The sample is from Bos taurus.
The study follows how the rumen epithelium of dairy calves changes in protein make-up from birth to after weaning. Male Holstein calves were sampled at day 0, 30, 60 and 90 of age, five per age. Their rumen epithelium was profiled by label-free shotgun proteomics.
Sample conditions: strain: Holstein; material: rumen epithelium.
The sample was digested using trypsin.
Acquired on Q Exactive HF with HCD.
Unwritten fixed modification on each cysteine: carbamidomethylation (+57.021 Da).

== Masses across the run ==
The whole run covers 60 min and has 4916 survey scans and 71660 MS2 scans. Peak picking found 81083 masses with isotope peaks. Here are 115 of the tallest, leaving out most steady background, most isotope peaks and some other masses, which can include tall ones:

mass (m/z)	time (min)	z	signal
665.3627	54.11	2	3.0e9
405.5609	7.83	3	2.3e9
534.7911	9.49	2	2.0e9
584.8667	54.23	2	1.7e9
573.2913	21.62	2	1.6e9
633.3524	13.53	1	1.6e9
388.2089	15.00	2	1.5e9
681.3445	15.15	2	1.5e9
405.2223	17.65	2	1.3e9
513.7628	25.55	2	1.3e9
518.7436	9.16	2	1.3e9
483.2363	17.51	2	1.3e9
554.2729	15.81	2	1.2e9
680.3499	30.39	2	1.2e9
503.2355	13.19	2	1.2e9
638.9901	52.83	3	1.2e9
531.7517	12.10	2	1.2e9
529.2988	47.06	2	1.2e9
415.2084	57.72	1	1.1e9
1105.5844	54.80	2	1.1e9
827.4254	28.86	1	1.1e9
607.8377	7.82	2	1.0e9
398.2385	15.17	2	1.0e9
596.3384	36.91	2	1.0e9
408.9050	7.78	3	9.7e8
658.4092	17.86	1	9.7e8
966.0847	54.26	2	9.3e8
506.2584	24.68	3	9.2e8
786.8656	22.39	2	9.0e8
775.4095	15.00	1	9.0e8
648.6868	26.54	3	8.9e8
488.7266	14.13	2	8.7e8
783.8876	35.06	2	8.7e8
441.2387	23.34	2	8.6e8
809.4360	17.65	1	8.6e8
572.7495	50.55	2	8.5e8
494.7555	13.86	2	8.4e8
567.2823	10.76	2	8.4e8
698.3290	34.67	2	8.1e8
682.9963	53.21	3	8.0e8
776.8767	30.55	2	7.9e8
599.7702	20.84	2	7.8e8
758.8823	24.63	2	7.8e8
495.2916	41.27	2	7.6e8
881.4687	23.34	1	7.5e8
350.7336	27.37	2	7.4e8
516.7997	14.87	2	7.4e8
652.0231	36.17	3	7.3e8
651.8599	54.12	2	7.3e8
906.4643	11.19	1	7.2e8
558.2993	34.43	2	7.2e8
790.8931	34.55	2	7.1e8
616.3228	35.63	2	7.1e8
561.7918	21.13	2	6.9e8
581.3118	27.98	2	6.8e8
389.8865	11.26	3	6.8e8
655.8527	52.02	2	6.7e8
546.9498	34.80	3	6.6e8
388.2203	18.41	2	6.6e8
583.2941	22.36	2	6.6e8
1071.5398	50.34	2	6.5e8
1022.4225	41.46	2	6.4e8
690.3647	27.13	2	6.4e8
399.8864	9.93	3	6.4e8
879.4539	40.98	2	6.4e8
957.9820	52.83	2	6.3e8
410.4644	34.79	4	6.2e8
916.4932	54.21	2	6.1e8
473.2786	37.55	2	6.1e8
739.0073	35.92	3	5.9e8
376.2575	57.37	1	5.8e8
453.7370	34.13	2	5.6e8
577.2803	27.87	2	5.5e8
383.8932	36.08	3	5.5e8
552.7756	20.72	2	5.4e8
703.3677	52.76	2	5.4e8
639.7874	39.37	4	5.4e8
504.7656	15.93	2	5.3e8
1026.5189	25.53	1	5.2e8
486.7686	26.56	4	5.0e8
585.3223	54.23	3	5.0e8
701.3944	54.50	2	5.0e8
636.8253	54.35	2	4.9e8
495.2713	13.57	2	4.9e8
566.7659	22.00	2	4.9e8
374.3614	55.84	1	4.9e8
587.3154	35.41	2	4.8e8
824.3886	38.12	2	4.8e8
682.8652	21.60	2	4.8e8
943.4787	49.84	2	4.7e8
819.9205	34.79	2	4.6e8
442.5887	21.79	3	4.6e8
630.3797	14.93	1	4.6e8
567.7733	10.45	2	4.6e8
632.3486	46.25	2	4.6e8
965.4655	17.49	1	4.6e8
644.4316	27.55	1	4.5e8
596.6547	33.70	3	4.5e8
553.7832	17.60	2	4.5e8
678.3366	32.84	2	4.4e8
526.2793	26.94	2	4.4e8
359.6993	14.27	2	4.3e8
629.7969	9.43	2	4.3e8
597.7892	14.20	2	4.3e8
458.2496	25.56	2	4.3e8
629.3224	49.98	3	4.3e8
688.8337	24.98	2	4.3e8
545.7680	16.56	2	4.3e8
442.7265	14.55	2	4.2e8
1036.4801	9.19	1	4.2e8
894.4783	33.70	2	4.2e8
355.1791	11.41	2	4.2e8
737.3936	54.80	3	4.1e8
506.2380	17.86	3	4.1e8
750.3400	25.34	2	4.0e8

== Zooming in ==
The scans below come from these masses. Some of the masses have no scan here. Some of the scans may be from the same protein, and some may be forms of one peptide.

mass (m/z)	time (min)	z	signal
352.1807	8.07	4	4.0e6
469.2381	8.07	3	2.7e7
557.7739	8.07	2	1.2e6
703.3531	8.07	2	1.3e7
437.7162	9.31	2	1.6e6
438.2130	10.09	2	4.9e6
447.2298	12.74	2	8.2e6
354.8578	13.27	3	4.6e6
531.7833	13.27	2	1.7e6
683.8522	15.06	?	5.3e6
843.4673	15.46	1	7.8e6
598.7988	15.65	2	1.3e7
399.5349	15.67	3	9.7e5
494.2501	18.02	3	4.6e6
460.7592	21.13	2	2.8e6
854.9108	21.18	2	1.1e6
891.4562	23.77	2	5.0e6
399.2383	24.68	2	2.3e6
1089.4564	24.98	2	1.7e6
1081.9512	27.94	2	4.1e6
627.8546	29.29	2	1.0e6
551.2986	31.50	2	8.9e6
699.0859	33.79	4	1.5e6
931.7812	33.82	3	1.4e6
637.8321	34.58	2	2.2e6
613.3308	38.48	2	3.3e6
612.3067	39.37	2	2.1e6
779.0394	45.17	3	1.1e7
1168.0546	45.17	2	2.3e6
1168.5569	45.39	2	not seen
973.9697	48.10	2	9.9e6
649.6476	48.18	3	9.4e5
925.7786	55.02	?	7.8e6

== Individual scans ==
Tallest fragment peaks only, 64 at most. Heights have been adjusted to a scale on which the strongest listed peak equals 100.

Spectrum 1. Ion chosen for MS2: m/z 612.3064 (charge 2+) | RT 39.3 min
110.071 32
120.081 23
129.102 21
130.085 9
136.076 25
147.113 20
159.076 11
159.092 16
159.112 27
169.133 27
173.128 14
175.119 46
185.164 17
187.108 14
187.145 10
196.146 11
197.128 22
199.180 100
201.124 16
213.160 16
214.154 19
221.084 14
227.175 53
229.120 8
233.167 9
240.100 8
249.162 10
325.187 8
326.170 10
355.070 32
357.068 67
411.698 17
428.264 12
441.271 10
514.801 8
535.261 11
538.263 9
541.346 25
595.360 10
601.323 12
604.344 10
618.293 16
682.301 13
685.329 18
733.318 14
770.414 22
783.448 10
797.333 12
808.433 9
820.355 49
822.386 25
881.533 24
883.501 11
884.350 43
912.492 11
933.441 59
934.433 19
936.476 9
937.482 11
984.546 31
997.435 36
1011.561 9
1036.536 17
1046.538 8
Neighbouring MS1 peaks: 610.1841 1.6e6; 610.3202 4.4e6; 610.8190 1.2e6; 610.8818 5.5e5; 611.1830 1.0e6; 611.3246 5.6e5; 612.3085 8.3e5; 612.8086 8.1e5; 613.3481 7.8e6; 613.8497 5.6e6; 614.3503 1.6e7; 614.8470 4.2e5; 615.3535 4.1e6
Fragment matches: y1 +R (175.119) | y4 +WSS (535.261) | y5 +M(+15.99) (682.301) | y6 +D (797.333) | y7 +S (884.350) | y8 +L (997.435) | b2 +LL (227.175) | y7-64 (820.355) | y8-64 (933.441) | a2 (199.180) | imm W (159.092)
Peptide call: LLLSDM(+15.99)WSSR
ID confidence: confident, 99%
Source protein: Plakophilin-1 (PKP1, Q28161)

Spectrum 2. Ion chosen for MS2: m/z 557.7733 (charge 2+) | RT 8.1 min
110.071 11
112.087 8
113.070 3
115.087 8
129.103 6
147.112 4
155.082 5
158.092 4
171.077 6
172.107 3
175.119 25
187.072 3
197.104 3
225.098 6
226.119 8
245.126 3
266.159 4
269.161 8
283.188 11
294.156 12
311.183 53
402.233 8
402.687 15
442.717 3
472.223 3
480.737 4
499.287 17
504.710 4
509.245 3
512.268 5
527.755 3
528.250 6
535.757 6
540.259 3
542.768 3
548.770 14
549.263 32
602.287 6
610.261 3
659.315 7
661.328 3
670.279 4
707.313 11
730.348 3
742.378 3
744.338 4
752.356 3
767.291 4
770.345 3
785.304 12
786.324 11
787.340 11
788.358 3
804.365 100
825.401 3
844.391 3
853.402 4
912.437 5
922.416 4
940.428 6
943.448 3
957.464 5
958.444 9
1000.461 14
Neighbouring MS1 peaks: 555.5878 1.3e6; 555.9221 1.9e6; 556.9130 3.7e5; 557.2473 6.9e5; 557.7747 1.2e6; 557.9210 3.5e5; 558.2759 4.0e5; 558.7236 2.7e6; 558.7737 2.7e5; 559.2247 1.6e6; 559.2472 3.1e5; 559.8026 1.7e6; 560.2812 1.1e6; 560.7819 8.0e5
Fragment matches: y1 +R (175.119) | y5 (610.261) | y6 +P (707.313) | y7 +P (804.365) | y7^2 (402.687) | y8^2 +R (480.737) | y9^2 +G (509.245) | b2 +PG (155.082) | b3 +R (311.183) | b7 (752.356) | b8 +T (853.402) | b9 +S (940.428) | y1-17 (158.092) | y2-17 (245.126) | y7-17 (787.340) | y8-17 (943.448) | y8-17^2 (472.223) | y9-17 (1000.461) | b3-17 (294.156) | b9-18 (922.416) | a3 (283.188) | a8 (825.401) | a9 (912.437) | precursor-18^2 (548.770) | precursor-17^2 (549.263) | imm R-17 (112.087)
Peptide call: PGRPPSCTSR
ID confidence: confident, 99%
Source protein: Plakophilin-1 (PKP1, Q28161)

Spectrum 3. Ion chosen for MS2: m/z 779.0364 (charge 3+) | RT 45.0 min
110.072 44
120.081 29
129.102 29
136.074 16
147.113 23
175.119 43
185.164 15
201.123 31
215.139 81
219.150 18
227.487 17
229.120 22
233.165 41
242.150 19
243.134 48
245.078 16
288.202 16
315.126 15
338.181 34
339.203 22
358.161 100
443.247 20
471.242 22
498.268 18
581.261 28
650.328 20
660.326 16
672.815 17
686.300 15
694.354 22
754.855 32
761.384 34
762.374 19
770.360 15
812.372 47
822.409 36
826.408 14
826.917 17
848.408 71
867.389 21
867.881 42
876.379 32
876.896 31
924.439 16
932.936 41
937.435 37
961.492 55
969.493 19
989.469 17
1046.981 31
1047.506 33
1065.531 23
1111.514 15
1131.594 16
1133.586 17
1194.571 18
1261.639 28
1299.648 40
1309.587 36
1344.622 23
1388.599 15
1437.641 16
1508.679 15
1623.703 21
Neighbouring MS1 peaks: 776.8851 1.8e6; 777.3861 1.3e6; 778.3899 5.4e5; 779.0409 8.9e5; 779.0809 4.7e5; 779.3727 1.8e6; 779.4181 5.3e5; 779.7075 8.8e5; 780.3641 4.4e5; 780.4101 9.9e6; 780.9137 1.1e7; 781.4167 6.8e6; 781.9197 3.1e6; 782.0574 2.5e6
Fragment matches: y1 +R (175.119) | y2 +Y (338.181) | y4 +NE (581.261) | y5 +L (694.354) | y6 +Q (822.409) | y7 +D (937.435) | y8 +K (1065.531) | y9 +E (1194.571) | y10 +D (1309.587) | y11 +Q (1437.641) | y12 +A (1508.679) | y12^2 (754.855) | y13 +D (1623.703) | y13^2 (812.372) | y14^2 +Q (876.379) | y15^2 +L (932.936) | y16^2 +L (989.469) | y17^2 +D (1046.981) | y18^2 +E (1111.514) | b2 +LE (243.134) | b3 +D (358.161) | b4 +L (471.242) | y8-18 (1047.506) | y14-18^2 (867.389) | y14-17^2 (867.881) | y15-17^2 (924.439) | a2 (215.139) | a4 (443.247) | int(LQ) (242.150) | int(ED) (245.078) | int(QDA) (315.126) | imm Y (136.074)
Peptide call: LEDLLQDAQDEKDQLNEYR
ID confidence: confident, 99%
Source protein: Plectin (PLEC, A0A3Q1NIP5)

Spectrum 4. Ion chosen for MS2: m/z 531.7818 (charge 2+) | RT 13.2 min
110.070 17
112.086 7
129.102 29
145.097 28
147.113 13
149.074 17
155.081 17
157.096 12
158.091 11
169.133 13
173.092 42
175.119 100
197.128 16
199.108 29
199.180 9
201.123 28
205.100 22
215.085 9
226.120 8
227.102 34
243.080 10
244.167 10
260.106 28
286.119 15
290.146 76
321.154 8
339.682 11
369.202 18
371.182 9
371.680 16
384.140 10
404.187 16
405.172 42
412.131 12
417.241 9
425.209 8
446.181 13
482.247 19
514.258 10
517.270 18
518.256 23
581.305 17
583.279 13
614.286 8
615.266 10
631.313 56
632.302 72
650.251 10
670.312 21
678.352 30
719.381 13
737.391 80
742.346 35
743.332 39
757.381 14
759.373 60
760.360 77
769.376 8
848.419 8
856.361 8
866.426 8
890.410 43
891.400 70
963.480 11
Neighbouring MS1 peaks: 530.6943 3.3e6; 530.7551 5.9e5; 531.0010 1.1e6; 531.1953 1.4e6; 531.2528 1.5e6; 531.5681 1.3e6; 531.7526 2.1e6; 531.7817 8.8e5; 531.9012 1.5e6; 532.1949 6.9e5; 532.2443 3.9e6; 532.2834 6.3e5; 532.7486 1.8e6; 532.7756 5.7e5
Fragment matches: y1 +K (147.113) | y7 (737.391) | y7^2 (369.202) | y8 +E (866.426) | y9 +P (963.480) | y9^2 (482.247) | b2 +VP (197.128) | y1-18 (129.102) | y7-18 (719.381) | y8-18 (848.419) | y8-17^2 (425.209) | a2 (169.133) | imm H (110.070)
Peptide call: VPEPEGLGHK
ID confidence: fairly confident, 90%
Source protein: Plectin (PLEC, A0A3Q1NIP5)
Probable second peptide in the scan: ATMQNLNDR (2+, m/z 531.75): b2 (173.092) | y1 (175.119) | y2 (290.146) | y3 (404.187) | y4 (517.270) | y5 (631.313) | y6 (759.373) | y7 (890.410)

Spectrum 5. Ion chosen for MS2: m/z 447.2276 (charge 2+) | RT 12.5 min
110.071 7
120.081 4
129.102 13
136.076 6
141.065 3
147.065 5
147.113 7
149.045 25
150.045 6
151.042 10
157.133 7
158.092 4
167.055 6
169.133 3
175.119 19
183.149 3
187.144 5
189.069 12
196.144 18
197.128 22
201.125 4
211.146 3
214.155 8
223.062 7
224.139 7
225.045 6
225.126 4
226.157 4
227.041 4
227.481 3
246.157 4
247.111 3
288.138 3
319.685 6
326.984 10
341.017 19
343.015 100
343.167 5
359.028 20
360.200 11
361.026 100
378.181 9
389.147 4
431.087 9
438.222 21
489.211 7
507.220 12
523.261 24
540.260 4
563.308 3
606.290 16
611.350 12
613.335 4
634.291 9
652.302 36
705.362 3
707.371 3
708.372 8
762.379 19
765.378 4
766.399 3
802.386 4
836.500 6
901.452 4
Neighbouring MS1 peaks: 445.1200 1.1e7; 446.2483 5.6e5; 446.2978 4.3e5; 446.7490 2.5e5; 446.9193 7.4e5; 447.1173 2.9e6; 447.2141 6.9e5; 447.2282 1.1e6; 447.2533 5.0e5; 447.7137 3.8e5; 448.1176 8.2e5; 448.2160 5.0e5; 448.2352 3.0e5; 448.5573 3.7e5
Fragment matches: y1 +R (175.119) | y2 +A (246.157) | y3 +N (360.200) | y4 +Y (523.261) | y5 +E (652.302) | y6 +L (765.378) | y1-17 (158.092) | y3-17 (343.167) | y5-18 (634.291) | b2-18 (224.139) | b2-17 (225.126) | a2 (214.155) | precursor-18^2 (438.222) | imm Y (136.076)
Peptide call: QLEYNAR
ID confidence: confident, 99%
Source protein: Plakophilin-1 (PKP1, Q28161)
Probable second peptide in the scan: MGVVECAK (2+, m/z 447.21): y1 (147.113) | b2 (189.069) | b3 (288.138) | y3 (378.181) | y4 (507.220) | y5 (606.290) | y6 (705.362) | y7 (762.379)

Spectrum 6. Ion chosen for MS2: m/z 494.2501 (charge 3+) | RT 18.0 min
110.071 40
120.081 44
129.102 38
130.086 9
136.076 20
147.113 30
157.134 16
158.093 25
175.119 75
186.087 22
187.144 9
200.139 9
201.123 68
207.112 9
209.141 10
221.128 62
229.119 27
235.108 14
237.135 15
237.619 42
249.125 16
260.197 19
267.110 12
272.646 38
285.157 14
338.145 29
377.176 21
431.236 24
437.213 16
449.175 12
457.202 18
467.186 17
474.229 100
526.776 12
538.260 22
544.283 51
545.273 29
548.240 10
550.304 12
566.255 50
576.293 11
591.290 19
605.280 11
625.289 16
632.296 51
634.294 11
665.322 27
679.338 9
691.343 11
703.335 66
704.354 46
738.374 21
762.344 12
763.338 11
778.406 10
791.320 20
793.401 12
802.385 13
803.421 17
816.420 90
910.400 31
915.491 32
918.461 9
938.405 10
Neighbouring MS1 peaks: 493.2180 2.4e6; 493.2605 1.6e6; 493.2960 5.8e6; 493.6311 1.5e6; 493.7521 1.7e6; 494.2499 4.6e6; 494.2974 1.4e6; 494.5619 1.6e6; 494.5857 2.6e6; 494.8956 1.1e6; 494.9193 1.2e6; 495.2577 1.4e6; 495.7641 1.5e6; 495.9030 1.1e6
Fragment matches: y1 +R (175.119) | y3 +SD (377.176) | y4 +P (474.229) | y4^2 (237.619) | y5 +A (545.273) | y6 +S (632.296) | y7 +A (703.335) | y8 +L (816.420) | y9 +V (915.491) | y10^2 +H (526.776) | y11^2 +E (591.290) | y13^2 +EA (691.343) | b2 +VE (229.119) | b5 +AEH (566.255) | b6 +V (665.322) | b7 +L (778.406) | y1-17 (158.093) | y4-17 (457.202) | b5-18 (548.240) | b9-18 (918.461) | a2 (201.123) | a5 (538.260) | int(HV-28) (209.141) | int(HV) (237.135) | int(EH) (267.110) | int(AEH) (338.145) | int(AEHV) (437.213) | int(EAEH) (467.186) | imm H (110.071)
Peptide call: VEAEHVLASAPSDR
ID confidence: confident, 99%
Source protein: Pyrroline-5-carboxylate reductase 3 (PYCR3, Q58D08)

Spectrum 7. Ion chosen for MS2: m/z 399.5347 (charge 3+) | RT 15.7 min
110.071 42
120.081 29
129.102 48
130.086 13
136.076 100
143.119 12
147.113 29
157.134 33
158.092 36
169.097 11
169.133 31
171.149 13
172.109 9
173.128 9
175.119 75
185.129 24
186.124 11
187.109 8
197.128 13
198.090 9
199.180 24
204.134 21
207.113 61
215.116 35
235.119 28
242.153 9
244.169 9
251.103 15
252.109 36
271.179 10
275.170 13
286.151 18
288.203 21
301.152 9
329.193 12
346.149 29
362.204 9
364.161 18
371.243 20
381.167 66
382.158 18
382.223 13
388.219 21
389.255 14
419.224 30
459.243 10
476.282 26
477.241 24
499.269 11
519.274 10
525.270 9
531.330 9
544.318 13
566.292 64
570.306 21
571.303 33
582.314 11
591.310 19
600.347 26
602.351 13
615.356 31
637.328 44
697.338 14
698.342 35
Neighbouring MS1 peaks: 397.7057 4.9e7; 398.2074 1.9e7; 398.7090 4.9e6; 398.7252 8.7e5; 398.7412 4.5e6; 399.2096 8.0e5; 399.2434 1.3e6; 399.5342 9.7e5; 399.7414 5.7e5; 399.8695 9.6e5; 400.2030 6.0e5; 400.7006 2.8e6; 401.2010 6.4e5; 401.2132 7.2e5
Fragment matches: y1 +R (175.119) | y2 +L (288.203) | y3 +T (389.255) | y4 +S (476.282) | y5 +D (591.310) | b2 +HP (235.119) | b3 +E (364.161) | b4 +L (477.241) | y1-17 (158.092) | y2-17 (271.179) | y3-18 (371.243) | y3-18^2 (186.124) | b3-18 (346.149) | imm H (110.071)
Peptide call: HPELEDSTLR
ID confidence: confident, 99%
Source protein: Plectin (PLEC, A0A3Q1NIP5)

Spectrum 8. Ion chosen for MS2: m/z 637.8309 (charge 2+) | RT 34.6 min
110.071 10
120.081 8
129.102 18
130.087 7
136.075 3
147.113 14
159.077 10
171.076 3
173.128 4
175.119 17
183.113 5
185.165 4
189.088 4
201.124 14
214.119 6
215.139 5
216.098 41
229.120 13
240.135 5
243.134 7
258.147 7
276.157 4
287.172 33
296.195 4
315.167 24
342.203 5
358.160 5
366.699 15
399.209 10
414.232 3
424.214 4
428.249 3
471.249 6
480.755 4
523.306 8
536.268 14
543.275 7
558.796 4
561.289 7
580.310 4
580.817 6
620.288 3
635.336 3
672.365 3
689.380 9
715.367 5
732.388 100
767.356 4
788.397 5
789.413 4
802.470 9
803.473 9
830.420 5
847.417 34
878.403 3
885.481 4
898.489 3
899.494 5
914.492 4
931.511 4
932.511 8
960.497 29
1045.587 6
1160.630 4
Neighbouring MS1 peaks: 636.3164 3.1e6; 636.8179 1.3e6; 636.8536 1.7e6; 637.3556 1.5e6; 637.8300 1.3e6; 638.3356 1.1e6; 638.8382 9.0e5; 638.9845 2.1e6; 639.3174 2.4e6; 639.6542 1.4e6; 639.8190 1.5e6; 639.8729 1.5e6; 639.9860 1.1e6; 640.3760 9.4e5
Fragment matches: y1 +R (175.119) | y3 +SH (399.209) | y4 +H (536.268) | y5 +V (635.336) | y6 +P (732.388) | y6^2 (366.699) | y7 +D (847.417) | y7^2 (424.214) | y8 +I (960.497) | y8^2 (480.755) | y10^2 +GV (558.796) | b2 +TG (159.077) | b3 +G (216.098) | b4 +V (315.167) | b5 +I (428.249) | b6 +D (543.275) | y6-17 (715.367) | a4 (287.172) | int(ID-28) (201.124) | int(GGV) (214.119) | int(ID) (229.120) | imm H (110.071)
Peptide call: TGGVIDPVHSHR
ID confidence: confident, 99%
Source protein: Plectin (PLEC, A0A3Q1NIP5)

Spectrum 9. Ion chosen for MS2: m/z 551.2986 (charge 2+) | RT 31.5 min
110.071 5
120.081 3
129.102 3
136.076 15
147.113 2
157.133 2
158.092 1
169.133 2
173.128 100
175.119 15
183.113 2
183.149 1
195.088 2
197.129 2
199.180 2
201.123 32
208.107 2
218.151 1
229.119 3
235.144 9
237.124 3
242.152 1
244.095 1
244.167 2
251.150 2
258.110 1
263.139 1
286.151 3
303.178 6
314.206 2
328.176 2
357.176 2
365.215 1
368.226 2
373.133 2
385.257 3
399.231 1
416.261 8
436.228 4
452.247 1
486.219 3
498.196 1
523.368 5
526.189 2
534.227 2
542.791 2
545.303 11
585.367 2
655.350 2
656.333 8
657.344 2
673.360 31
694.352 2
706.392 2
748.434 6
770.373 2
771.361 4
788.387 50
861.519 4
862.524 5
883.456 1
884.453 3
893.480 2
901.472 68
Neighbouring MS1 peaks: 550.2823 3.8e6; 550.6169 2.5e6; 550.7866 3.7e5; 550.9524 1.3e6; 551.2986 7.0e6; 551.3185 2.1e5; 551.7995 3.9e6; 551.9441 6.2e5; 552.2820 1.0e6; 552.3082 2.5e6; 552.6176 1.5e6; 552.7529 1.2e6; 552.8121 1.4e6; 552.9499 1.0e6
Fragment matches: y1 +R (175.119) | y2 +Q (303.178) | y3 +L (416.261) | y4 +E (545.303) | y5 +Q (673.360) | y6 +D (788.387) | y7 +L (901.472) | b2 +SI (201.123) | b3 +L (314.206) | y1-17 (158.092) | y2-17 (286.151) | y3-17 (399.231) | y5-18 (655.350) | y5-17 (656.333) | y5-18^2 (328.176) | y6-18 (770.373) | y6-17 (771.361) | y7-18 (883.456) | y7-17 (884.453) | b2-18 (183.113) | a2 (173.128) | int(LD) (229.119) | int(QE) (258.110) | int(LDQ) (357.176) | int(DQE) (373.133) | int(LDQE) (486.219)
Peptide call: SILDQELQR
ID confidence: confident, 99%
Source protein: Plectin (PLEC, A0A3Q1NIP5)

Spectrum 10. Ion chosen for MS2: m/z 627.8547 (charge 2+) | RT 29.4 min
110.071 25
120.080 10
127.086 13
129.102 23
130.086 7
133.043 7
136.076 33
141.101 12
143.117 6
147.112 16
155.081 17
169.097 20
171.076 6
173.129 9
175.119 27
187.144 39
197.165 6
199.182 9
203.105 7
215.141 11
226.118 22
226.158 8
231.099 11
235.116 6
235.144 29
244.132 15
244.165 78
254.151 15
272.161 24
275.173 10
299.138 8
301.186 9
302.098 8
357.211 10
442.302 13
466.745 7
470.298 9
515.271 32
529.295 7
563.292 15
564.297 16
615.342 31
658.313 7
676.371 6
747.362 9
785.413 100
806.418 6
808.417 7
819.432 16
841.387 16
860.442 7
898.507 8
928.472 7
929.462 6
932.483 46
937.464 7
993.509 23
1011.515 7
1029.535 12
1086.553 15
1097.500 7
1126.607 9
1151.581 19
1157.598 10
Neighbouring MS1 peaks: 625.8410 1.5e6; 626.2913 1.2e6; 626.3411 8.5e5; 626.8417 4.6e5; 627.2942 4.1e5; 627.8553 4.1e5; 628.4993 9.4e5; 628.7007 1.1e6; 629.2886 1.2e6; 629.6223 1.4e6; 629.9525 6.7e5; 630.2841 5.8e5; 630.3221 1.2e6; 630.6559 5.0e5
Fragment matches: y1 +R (175.119) | y7 (785.413) | y8 +I (898.507) | y10 +DL (1126.607) | b2 +KD (244.132) | b3 +L (357.211) | b4 +I (470.298) | b2-18 (226.118) | b5-18^2 (275.173) | a4 (442.302)
Peptide call: KDLIPAEEALR
ID confidence: confident, 99%
Source protein: Plectin (PLEC, A0A3Q1NIP5)

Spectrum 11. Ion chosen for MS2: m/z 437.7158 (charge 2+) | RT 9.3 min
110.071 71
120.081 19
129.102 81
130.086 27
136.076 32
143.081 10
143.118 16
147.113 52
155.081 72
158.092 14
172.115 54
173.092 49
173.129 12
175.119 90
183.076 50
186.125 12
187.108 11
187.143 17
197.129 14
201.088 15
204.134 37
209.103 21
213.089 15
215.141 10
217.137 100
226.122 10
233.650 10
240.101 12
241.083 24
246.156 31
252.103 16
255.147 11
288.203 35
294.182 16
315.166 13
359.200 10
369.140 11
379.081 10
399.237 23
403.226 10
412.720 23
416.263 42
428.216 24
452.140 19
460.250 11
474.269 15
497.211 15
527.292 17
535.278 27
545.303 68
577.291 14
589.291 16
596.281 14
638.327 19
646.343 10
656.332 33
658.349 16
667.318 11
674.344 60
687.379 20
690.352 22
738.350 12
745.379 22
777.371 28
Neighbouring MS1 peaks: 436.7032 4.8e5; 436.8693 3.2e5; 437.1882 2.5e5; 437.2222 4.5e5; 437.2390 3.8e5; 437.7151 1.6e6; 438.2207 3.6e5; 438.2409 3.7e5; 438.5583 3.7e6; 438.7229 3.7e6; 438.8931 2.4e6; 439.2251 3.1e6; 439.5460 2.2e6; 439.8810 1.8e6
Fragment matches: y1 +R (175.119) | y2 +L (288.203) | y3 +Q (416.263) | y4 +E (545.303) | y5 +E (674.344) | y6 +A (745.379) | b2 +EA (201.088) | y1-17 (158.092) | y3-17 (399.237) | y4-18 (527.292) | y5-18 (656.332) | b2-18 (183.076) | a2 (173.092)
Peptide call: EAEEQLR
ID confidence: confident, 99%
Source protein: Plectin (PLEC, A0A3Q1NIP5)

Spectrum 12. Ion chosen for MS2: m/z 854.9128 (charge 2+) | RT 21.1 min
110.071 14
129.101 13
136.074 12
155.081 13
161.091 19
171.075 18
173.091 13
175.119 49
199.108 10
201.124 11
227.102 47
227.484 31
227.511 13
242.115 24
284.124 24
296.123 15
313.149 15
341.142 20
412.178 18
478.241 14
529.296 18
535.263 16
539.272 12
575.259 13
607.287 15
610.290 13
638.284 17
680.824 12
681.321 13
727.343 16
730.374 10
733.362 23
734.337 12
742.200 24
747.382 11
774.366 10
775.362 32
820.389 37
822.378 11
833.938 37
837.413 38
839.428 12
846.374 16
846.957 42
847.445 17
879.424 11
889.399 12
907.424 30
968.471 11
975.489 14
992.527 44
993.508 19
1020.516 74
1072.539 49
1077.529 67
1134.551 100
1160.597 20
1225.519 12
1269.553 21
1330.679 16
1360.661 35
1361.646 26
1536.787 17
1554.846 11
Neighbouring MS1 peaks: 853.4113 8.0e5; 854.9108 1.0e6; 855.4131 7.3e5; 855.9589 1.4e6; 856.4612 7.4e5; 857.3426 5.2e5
Fragment matches: y2 +AA (161.091) | y6 (575.259) | b4 (478.241) | b5 +G (535.263) | b7 +PT (733.362) | b8 +S (820.389) | b9 +S (907.424) | b10 +L (1020.516) | b11 +G (1077.529) | b11^2 (539.272) | b12 +G (1134.551) | b14 +PE (1360.661) | b14^2 (680.824) | b9-18 (889.399) | a9 (879.424) | int(SGP) (242.115) | int(GPE) (284.124) | int(ASGP) (313.149) | int(GGPE) (341.142) | imm Y (136.074) | b14^2 M+1 (681.321)
Peptide call: RYASGPTSSLGGPESTAA
ID confidence: confident, 99%
Source protein: Plectin (PLEC, A0A3Q1NIP5)

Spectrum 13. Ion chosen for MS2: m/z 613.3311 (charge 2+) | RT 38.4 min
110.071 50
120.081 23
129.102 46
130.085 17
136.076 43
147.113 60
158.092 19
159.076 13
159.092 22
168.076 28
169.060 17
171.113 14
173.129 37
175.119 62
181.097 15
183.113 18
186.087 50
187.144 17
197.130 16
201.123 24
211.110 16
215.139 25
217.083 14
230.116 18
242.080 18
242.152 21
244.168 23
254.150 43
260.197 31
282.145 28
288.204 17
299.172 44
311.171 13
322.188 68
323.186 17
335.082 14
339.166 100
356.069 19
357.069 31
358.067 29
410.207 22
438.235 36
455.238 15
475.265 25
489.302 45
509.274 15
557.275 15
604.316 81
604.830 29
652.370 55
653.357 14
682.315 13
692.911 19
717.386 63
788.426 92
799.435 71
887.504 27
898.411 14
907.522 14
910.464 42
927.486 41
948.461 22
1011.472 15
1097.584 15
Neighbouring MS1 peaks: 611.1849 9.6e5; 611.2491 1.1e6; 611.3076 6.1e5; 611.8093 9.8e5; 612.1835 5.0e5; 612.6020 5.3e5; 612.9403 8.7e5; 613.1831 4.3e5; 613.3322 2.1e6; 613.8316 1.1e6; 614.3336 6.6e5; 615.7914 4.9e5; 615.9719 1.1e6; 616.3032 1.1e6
Fragment matches: y1 +K (147.113) | y2 +L (260.197) | y4 +TQ (489.302) | y5 +Y (652.370) | y6 +F (799.435) | y7 +Q (927.486) | b2 +QG (186.087) | b3 +I (299.172) | y1-18 (129.102) | y1-17 (130.085) | y7-17 (910.464) | b2-18 (168.076) | b2-17 (169.060) | b3-17 (282.145) | b4-17 (410.207) | b5-17 (557.275) | b8-18 (948.461) | a2 (158.092) | int(GI) (171.113) | int(TQ) (230.116) | imm F (120.081) | imm Y (136.076)
Peptide call: QGIQFYTQLK
ID confidence: fairly confident, 90%
Source protein: Methylmalonate-semialdehyde/malonate-semialdehyde dehydrogenase [acylating], mitochondrial (ALDH6A1, Q07536)

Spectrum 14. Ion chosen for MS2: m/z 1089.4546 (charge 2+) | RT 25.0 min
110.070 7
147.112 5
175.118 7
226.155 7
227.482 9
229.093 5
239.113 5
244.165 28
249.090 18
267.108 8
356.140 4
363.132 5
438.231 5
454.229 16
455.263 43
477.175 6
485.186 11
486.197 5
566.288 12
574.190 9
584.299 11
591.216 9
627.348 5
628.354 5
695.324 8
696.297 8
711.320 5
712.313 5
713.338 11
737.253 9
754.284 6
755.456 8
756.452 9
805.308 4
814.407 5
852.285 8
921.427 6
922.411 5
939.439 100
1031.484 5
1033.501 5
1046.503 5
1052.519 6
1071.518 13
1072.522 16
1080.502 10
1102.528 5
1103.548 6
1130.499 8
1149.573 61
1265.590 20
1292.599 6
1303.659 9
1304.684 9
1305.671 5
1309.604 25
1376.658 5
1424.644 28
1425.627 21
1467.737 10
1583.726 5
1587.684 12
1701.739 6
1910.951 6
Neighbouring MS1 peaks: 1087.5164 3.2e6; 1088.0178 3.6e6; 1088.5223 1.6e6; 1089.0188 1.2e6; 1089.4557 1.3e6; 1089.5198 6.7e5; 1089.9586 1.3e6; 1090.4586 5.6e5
Fragment matches: y1 +K (147.112) | y2 +P (244.165) | y4 +PN (455.263) | y5 +E (584.299) | y6 +E (713.338) | y8 +PE (939.439) | y9 +L (1052.519) | y10 +P (1149.573) | y11 +C (1309.604) | y12 +D (1424.644) | y13 +Y (1587.684) | y14 +N (1701.739) | b2 +M(+15.99)T (249.090) | b3 +N (363.132) | b4 +N (477.175) | b5 +N (591.216) | b6 +Y (754.284) | y2-18 (226.155) | y4-17 (438.231) | y5-18 (566.288) | y6-18 (695.324) | y8-18 (921.427) | y8-17 (922.411) | y11-17 (1292.599) | b5-17 (574.190) | b6-17 (737.253) | b7-64 (805.308) | b7-17 (852.285) | int(NN) (229.093) | int(PEEE) (485.186) | int(DCPL) (486.197)
Peptide call: M(+15.99)TNNNYDCPLPEEEPNPK
ID confidence: confident, 99%
Source protein: Plakophilin-1 (PKP1, Q28161)

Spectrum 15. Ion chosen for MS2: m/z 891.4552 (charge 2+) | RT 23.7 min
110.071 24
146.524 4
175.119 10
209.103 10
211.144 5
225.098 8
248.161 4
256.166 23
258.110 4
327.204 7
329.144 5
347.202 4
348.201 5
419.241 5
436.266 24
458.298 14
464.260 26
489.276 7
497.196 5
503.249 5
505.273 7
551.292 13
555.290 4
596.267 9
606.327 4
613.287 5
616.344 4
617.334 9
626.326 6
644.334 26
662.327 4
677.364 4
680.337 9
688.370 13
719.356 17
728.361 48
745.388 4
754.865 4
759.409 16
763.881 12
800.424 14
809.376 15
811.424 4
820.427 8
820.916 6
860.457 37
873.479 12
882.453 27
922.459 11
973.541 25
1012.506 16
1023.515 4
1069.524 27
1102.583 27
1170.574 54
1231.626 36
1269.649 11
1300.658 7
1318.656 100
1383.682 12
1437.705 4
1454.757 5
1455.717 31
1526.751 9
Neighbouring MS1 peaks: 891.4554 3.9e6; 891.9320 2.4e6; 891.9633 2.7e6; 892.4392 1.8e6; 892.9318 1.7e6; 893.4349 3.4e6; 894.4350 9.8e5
Fragment matches: y1 +R (175.119) | y3 +AT (347.202) | y5 +AA (489.276) | y6 +Q (617.334) | y7 +A (688.370) | y8 +A (759.409) | y9 +T (860.457) | y10 +I (973.541) | y11 +E (1102.583) | y12 +E (1231.626) | y13 +S (1318.656) | y14 +H (1455.717) | y14^2 (728.361) | y15 +A (1526.751) | y15^2 (763.881) | y16^2 +L (820.427) | b3 +AAL (256.166) | b4 +A (327.204) | b5 +H (464.260) | b6 +S (551.292) | b7 +E (680.337) | b8 +E (809.376) | b9 +I (922.459) | b10 +T (1023.515) | y13-18 (1300.658) | y14-18 (1437.705) | y14-18^2 (719.356) | y16-18^2 (811.424) | b7-18 (662.327) | b10-18^2 (503.249) | a5 (436.266) | precursor-18^2 (882.453) | int(AH) (209.103) | int(HS) (225.098) | imm H (110.071)
Peptide call: AALAHSEEITAAQAAATR
ID confidence: confident, 99%
Source protein: Plectin (PLEC, A0A3Q1NIP5)

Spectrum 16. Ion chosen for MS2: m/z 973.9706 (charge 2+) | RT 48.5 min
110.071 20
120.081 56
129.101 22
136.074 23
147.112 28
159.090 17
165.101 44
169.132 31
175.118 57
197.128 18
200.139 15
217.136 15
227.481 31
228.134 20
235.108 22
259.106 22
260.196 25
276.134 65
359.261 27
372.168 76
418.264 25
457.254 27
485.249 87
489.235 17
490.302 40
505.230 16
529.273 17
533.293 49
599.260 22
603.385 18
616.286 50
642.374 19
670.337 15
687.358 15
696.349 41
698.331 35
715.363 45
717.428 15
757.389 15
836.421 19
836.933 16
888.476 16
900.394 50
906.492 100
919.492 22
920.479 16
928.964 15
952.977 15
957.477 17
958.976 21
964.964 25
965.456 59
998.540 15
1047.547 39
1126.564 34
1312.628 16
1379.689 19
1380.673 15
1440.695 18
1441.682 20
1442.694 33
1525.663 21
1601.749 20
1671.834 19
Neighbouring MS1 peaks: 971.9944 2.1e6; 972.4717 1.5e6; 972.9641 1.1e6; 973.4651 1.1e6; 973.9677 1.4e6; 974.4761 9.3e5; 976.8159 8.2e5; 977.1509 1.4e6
Fragment matches: y1 +K (147.112) | y2 +L (260.196) | y4 +GT (418.264) | y5 +N(+0.98) (533.293) | y6 +Y (696.349) | y8 +PI (906.492) | y10 +GY (1126.564) | y16 (1671.834) | y16^2 (836.421) | b2 +FQ (276.134) | y1-18 (129.101) | y8-18 (888.476) | b2-17 (259.106) | precursor-18^2 (964.964) | precursor-17^2 (965.456) | int(PIYN(+0.98)) (489.235) | imm F (120.081) | imm Y (136.074) | imm W (159.090)
Peptide call: FQAGSGSWGYPIYN(+0.98)GTLK
ID confidence: fairly confident, 90%
Source protein: Plakophilin-1 (PKP1, Q28161)

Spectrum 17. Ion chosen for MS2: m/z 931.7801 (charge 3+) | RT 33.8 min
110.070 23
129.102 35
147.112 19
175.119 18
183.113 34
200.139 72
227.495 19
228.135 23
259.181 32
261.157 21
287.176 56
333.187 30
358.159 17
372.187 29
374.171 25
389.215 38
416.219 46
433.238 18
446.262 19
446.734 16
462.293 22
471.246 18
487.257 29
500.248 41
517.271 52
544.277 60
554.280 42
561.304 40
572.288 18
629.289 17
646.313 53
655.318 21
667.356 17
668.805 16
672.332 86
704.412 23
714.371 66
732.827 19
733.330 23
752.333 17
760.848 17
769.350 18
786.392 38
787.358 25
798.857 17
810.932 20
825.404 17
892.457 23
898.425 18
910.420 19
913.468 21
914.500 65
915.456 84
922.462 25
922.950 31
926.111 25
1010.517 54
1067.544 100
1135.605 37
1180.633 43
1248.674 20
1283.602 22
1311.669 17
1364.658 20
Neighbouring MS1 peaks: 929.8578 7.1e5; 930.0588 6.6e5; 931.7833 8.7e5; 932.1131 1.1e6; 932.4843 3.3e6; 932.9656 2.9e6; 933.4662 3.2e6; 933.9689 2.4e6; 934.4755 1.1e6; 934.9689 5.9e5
Fragment matches: y1 +K (147.112) | y2 +W (333.187) | y5 +PFH (714.371) | y7 +AQ (913.468) | y8 +P (1010.517) | y9 +G (1067.544) | y10 +L (1180.633) | y11 +M (1311.669) | y22^2 (1283.602) | b2 +QV (228.135) | y1-18 (129.102) | y6-17 (825.404) | b12-18^2 (668.805) | b13-18^2 (732.827) | b13-17^2 (733.330) | b14-17^2 (798.857) | a2 (200.139) | precursor-17^3 (926.111) | imm H (110.070)
Peptide call: QVEATVHKGDECQMLGPAQPFHWK
ID confidence: fairly confident, 90%
Source protein: Plectin (PLEC, A0A3Q1NIP5)

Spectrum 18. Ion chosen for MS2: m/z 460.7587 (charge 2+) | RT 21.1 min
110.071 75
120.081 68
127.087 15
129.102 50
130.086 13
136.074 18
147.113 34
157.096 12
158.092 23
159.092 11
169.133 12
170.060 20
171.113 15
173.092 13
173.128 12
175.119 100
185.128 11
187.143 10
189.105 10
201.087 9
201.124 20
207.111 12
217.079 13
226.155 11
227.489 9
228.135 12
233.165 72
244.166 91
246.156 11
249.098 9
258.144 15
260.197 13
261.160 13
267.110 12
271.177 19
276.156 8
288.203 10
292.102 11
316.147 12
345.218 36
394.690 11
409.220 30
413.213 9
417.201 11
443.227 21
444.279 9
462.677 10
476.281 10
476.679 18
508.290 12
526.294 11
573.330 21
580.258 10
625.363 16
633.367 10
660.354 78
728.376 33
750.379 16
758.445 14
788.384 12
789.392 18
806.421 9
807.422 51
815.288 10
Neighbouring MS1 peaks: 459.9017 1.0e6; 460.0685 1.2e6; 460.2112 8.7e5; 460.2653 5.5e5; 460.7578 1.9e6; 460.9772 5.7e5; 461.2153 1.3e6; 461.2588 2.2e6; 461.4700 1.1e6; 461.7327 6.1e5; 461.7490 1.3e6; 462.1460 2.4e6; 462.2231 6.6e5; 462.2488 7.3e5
Fragment matches: y1 +K (147.113) | y2 +P (244.166) | y3 +T (345.218) | y4 +V (444.279) | y5 +E (573.330) | y6 +S (660.354) | y7 +F (807.422) | b2 +IF (261.160) | y1-18 (129.102) | y1-17 (130.086) | y2-18 (226.155) | a2 (233.165) | int(SEV) (316.147) | int(SEVT) (417.201) | imm F (120.081)
Peptide call: IFSEVTPK
ID confidence: confident, 99%
Source protein: NAD-dependent protein deacetylase sirtuin-2 (SIRT2, F6QK60)

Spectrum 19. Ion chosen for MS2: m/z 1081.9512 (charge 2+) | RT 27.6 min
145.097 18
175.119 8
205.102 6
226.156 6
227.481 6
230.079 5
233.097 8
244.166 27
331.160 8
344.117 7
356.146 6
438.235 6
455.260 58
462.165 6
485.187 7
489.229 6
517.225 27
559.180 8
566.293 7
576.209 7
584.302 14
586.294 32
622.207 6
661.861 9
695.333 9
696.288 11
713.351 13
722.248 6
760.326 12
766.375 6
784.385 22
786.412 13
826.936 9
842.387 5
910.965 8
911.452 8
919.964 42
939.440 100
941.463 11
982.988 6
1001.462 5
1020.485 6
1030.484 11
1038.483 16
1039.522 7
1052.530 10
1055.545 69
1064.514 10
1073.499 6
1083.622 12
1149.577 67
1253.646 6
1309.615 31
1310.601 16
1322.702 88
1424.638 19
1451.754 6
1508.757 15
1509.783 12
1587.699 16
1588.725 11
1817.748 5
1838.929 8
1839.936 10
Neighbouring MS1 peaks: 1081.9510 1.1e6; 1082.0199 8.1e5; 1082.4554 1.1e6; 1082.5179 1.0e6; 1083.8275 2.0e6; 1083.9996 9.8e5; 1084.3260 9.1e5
Relative to scan 14, the neutral mass is about 15.01 Da lighter. Shared peaks include scan 14's y5, y6, y8, y9, y10, y11, y12 and y13. Shifted by that mass: that scan's b4 to 462.165, b5 to 576.209.
Fragment matches: y2 +PK (244.166) | y4 +PN (455.260) | y5 +E (584.302) | y6 +E (713.351) | y7 +E (842.387) | y8 +P (939.440) | y9 +L (1052.530) | y10 +P (1149.577) | y11 +C (1309.615) | y12 +D (1424.638) | y13 +Y (1587.699) | b2 +MT (233.097) | b4 +N(+0.98)N (462.165) | b5 +N (576.209) | y2-18 (226.156) | y4-17 (438.235) | y5-18 (566.293) | y6-18 (695.333) | b5-17 (559.180) | b6-17 (722.248) | a2 (205.102) | int(N(+0.98)N) (230.079) | int(N(+0.98)NN) (344.117) | int(PEE) (356.146) | int(PEEE) (485.187) | int(PEEEPN) (696.288)
Peptide call: MTN(+0.98)NNYDCPLPEEEPNPK
ID confidence: leaning, 65%
Runners-up: MTNN(+0.98)NYDCPLPEEEPNPK, doubtful, 30%
The peaks do not settle the modification site.
Source protein: Plakophilin-1 (PKP1, Q28161)

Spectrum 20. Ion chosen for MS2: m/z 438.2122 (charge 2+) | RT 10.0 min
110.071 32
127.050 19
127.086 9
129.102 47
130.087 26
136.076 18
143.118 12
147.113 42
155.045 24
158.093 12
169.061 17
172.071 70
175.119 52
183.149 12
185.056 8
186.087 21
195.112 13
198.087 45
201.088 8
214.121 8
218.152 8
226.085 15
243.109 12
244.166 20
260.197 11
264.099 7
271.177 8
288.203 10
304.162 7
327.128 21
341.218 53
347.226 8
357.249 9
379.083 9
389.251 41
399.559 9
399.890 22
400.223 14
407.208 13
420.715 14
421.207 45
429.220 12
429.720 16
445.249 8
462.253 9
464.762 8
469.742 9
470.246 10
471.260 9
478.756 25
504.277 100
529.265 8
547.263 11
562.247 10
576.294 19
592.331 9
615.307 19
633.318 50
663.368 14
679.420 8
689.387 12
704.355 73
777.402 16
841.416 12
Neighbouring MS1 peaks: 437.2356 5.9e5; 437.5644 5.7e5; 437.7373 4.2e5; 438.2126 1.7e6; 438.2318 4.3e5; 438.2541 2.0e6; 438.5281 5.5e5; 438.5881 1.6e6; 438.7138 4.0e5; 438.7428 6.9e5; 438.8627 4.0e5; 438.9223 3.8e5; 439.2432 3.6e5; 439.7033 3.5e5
Fragment matches: y1 +R (175.119) | y2 +L (288.203) | y3 +T (389.251) | y4 +D (504.277) | y5 +E (633.318) | y6 +A (704.355) | b2 +GN (172.071) | b3 +A (243.109) | y1-17 (158.093) | y2-17 (271.177) | y5-18 (615.307) | b2-17 (155.045) | b3-17 (226.085)
Peptide call: GNAEDTLR
ID confidence: confident, 99%
Source protein: Plectin (PLEC, A0A3Q1NIP5)

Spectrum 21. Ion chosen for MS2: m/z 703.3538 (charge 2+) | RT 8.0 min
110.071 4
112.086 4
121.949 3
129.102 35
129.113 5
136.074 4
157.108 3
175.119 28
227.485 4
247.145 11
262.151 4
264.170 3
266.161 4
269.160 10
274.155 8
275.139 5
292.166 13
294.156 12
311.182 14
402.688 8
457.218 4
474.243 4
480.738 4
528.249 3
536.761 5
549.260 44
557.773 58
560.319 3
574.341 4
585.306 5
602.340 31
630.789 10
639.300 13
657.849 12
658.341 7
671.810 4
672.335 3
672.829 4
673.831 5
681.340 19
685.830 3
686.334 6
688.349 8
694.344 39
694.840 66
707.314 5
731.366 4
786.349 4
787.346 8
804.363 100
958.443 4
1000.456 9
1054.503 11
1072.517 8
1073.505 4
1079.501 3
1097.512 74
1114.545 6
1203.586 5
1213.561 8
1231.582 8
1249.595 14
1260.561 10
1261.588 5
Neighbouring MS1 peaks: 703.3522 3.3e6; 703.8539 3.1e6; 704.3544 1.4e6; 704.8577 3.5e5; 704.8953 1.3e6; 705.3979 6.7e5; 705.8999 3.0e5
Compared with scan 2, this peptide measures about 291.16 Da heavier. The two peak together, so the shorter may have broken off the longer in the ion source. The peaks in common include scan 2's y1, y6, y7, y7^2 and y8^2. Moved by the same mass: scan 2's b3 to 602.340 (b5 here), b9 to 1231.582 (b11 here).
Fragment matches: y1 +R (175.119) | y2 +S (262.151) | y6 (707.314) | y7 +P (804.363) | y7^2 (402.688) | y8^2 +R (480.738) | y10 +PG (1114.545) | y10^2 (557.773) | y11^2 +Y (639.300) | b2 +KY (292.166) | b5 +PGR (602.340) | b11 (1231.582) | y1-18 (157.108) | y7-18 (786.349) | y7-17 (787.346) | y9-17 (1000.456) | y10-17 (1097.512) | y10-17^2 (549.260) | y11-17 (1260.561) | y11-17^2 (630.789) | b2-18 (274.155) | b2-17 (275.139) | b5-17 (585.306) | b11-18 (1213.561) | a2 (264.170) | a11 (1203.586) | precursor-18^2 (694.344) | precursor-17^2 (694.840) | int(PGR) (311.182) | int(YPGR) (474.243) | imm R-17 (112.086) | imm R (129.113) | imm Y (136.074)
Peptide call: KYPGRPPSCTSR
ID confidence: confident, 99%
Source protein: Plakophilin-1 (PKP1, Q28161)

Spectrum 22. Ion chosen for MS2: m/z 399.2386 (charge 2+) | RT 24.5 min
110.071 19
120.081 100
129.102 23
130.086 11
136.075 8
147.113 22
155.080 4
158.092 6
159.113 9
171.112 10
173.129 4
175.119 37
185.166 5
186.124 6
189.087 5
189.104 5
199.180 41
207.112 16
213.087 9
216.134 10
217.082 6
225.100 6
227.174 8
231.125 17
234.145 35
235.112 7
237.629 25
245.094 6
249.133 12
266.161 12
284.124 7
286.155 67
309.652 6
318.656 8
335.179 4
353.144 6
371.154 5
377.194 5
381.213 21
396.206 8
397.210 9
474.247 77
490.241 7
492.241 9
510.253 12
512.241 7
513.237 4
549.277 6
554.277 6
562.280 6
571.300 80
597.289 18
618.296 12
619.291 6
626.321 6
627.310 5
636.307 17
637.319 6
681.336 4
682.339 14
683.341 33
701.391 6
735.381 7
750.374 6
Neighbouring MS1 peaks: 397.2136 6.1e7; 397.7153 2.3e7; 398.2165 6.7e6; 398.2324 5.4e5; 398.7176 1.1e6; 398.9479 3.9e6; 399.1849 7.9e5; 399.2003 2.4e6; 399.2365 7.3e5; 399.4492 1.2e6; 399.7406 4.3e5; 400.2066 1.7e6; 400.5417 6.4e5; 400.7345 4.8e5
Fragment matches: y1 +R (175.119) | y3 +MA (377.194) | y4 +P (474.247) | y4^2 (237.629) | y5 +P (571.300) | y5^2 (286.155) | b2 +LL (227.174) | y1-17 (158.092) | y5-17 (554.277) | a2 (199.180)
Peptide call: LLPPMAR
ID confidence: fairly confident, 85%
Runners-up: something unlisted, doubtful, 15%
Source protein: Pyrroline-5-carboxylate reductase 3 (PYCR3, Q58D08)

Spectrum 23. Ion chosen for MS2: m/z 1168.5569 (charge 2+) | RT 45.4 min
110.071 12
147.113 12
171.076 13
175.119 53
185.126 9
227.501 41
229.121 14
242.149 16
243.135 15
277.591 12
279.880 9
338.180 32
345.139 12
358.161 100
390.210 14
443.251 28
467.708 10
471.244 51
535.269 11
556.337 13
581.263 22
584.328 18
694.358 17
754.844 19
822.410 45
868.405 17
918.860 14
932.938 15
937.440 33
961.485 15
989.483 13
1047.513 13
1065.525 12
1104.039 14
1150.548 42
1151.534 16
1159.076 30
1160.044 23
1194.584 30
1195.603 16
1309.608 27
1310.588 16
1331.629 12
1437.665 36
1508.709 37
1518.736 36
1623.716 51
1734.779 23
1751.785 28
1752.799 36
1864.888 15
Fragment matches: y1 +R (175.119) | y2 +Y (338.180) | y4 +NE (581.263) | y5 +L (694.358) | y6 +Q (822.410) | y7 +D (937.440) | y8 +K (1065.525) | y9 +E (1194.584) | y10 +D (1309.608) | y11 +Q (1437.665) | y12 +A (1508.709) | y12^2 (754.844) | y13 +D (1623.716) | y14 +Q (1751.785) | y15 +L (1864.888) | y15^2 (932.938) | y16^2 +L (989.483) | b2 +LE (243.135) | b3 +D (358.161) | b4 +L (471.244) | b5 +L (584.328) | y8-18 (1047.513) | y14-17 (1734.779) | a4 (443.251) | a5 (556.337) | int(DL) (229.121) | int(LQ) (242.149) | y14 M+1 (1752.799)
Peptide call: LEDLLQDAQDEKDQLNEYR via the M+1 peak
ID confidence: confident, 99%
Source protein: Plectin (PLEC, A0A3Q1NIP5)

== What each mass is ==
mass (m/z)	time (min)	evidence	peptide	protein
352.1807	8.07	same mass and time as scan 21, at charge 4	KYPGRPPSCTSR	PKP1
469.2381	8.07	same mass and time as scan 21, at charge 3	KYPGRPPSCTSR	PKP1
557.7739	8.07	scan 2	PGRPPSCTSR	PKP1
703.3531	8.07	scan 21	KYPGRPPSCTSR	PKP1
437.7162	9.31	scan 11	EAEEQLR	PLEC
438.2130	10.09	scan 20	GNAEDTLR	PLEC
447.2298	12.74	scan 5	QLEYNAR	PKP1
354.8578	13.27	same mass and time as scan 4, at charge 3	VPEPEGLGHK	PLEC
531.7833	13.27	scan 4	VPEPEGLGHK	PLEC
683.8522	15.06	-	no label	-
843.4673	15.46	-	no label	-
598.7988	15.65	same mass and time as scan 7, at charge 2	HPELEDSTLR	PLEC
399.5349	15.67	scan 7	HPELEDSTLR	PLEC
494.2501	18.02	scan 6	VEAEHVLASAPSDR	PYCR3
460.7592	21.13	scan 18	IFSEVTPK	SIRT2
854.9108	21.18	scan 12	RYASGPTSSLGGPESTAA	PLEC
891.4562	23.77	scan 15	AALAHSEEITAAQAAATR	PLEC
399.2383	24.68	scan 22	LLPPMAR	PYCR3
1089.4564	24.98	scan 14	M(+15.99)TNNNYDCPLPEEEPNPK	PKP1
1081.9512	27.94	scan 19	MTN(+0.98)NNYDCPLPEEEPNPK (site uncertain)	PKP1
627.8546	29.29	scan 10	KDLIPAEEALR	PLEC
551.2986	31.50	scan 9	SILDQELQR	PLEC
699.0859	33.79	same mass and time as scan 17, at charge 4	QVEATVHKGDECQMLGPAQPFHWK	PLEC
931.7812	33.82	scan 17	QVEATVHKGDECQMLGPAQPFHWK	PLEC
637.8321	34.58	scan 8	TGGVIDPVHSHR	PLEC
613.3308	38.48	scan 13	QGIQFYTQLK	ALDH6A1
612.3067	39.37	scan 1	LLLSDM(+15.99)WSSR	PKP1
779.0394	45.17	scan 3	LEDLLQDAQDEKDQLNEYR	PLEC
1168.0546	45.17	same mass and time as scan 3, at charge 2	LEDLLQDAQDEKDQLNEYR	PLEC
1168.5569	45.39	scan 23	LEDLLQDAQDEKDQLNEYR via the M+1 peak	PLEC
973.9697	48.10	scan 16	FQAGSGSWGYPIYN(+0.98)GTLK	PKP1
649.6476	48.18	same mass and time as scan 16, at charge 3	FQAGSGSWGYPIYN(+0.98)GTLK	PKP1
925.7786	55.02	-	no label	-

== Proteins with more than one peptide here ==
- Scans 1, 2, 5, 14, 16, 19 and 21: 6 peptides of Plakophilin-1 (PKP1, Q28161). These scans cover residues 93-110, 199-210, 476-482, 501-518 and 686-695 of its 727 residues.
- Scans 3, 4, 7, 8, 9, 10, 11, 12, 15, 17, 20 and 23: 11 peptides of Plectin (PLEC, A0A3Q1NIP5). These scans cover residues 8-17, 498-507, 717-723, 744-762, 801-824, 1966-1973, 2216-2224, 2620-2637, 2823-2834, 3799-3809 and 4541-4558 of its 4558 residues.
- Scans 6 and 22: 2 peptides of Pyrroline-5-carboxylate reductase 3 (PYCR3, Q58D08). These scans cover residues 35-48 and 115-121 of its 308 residues.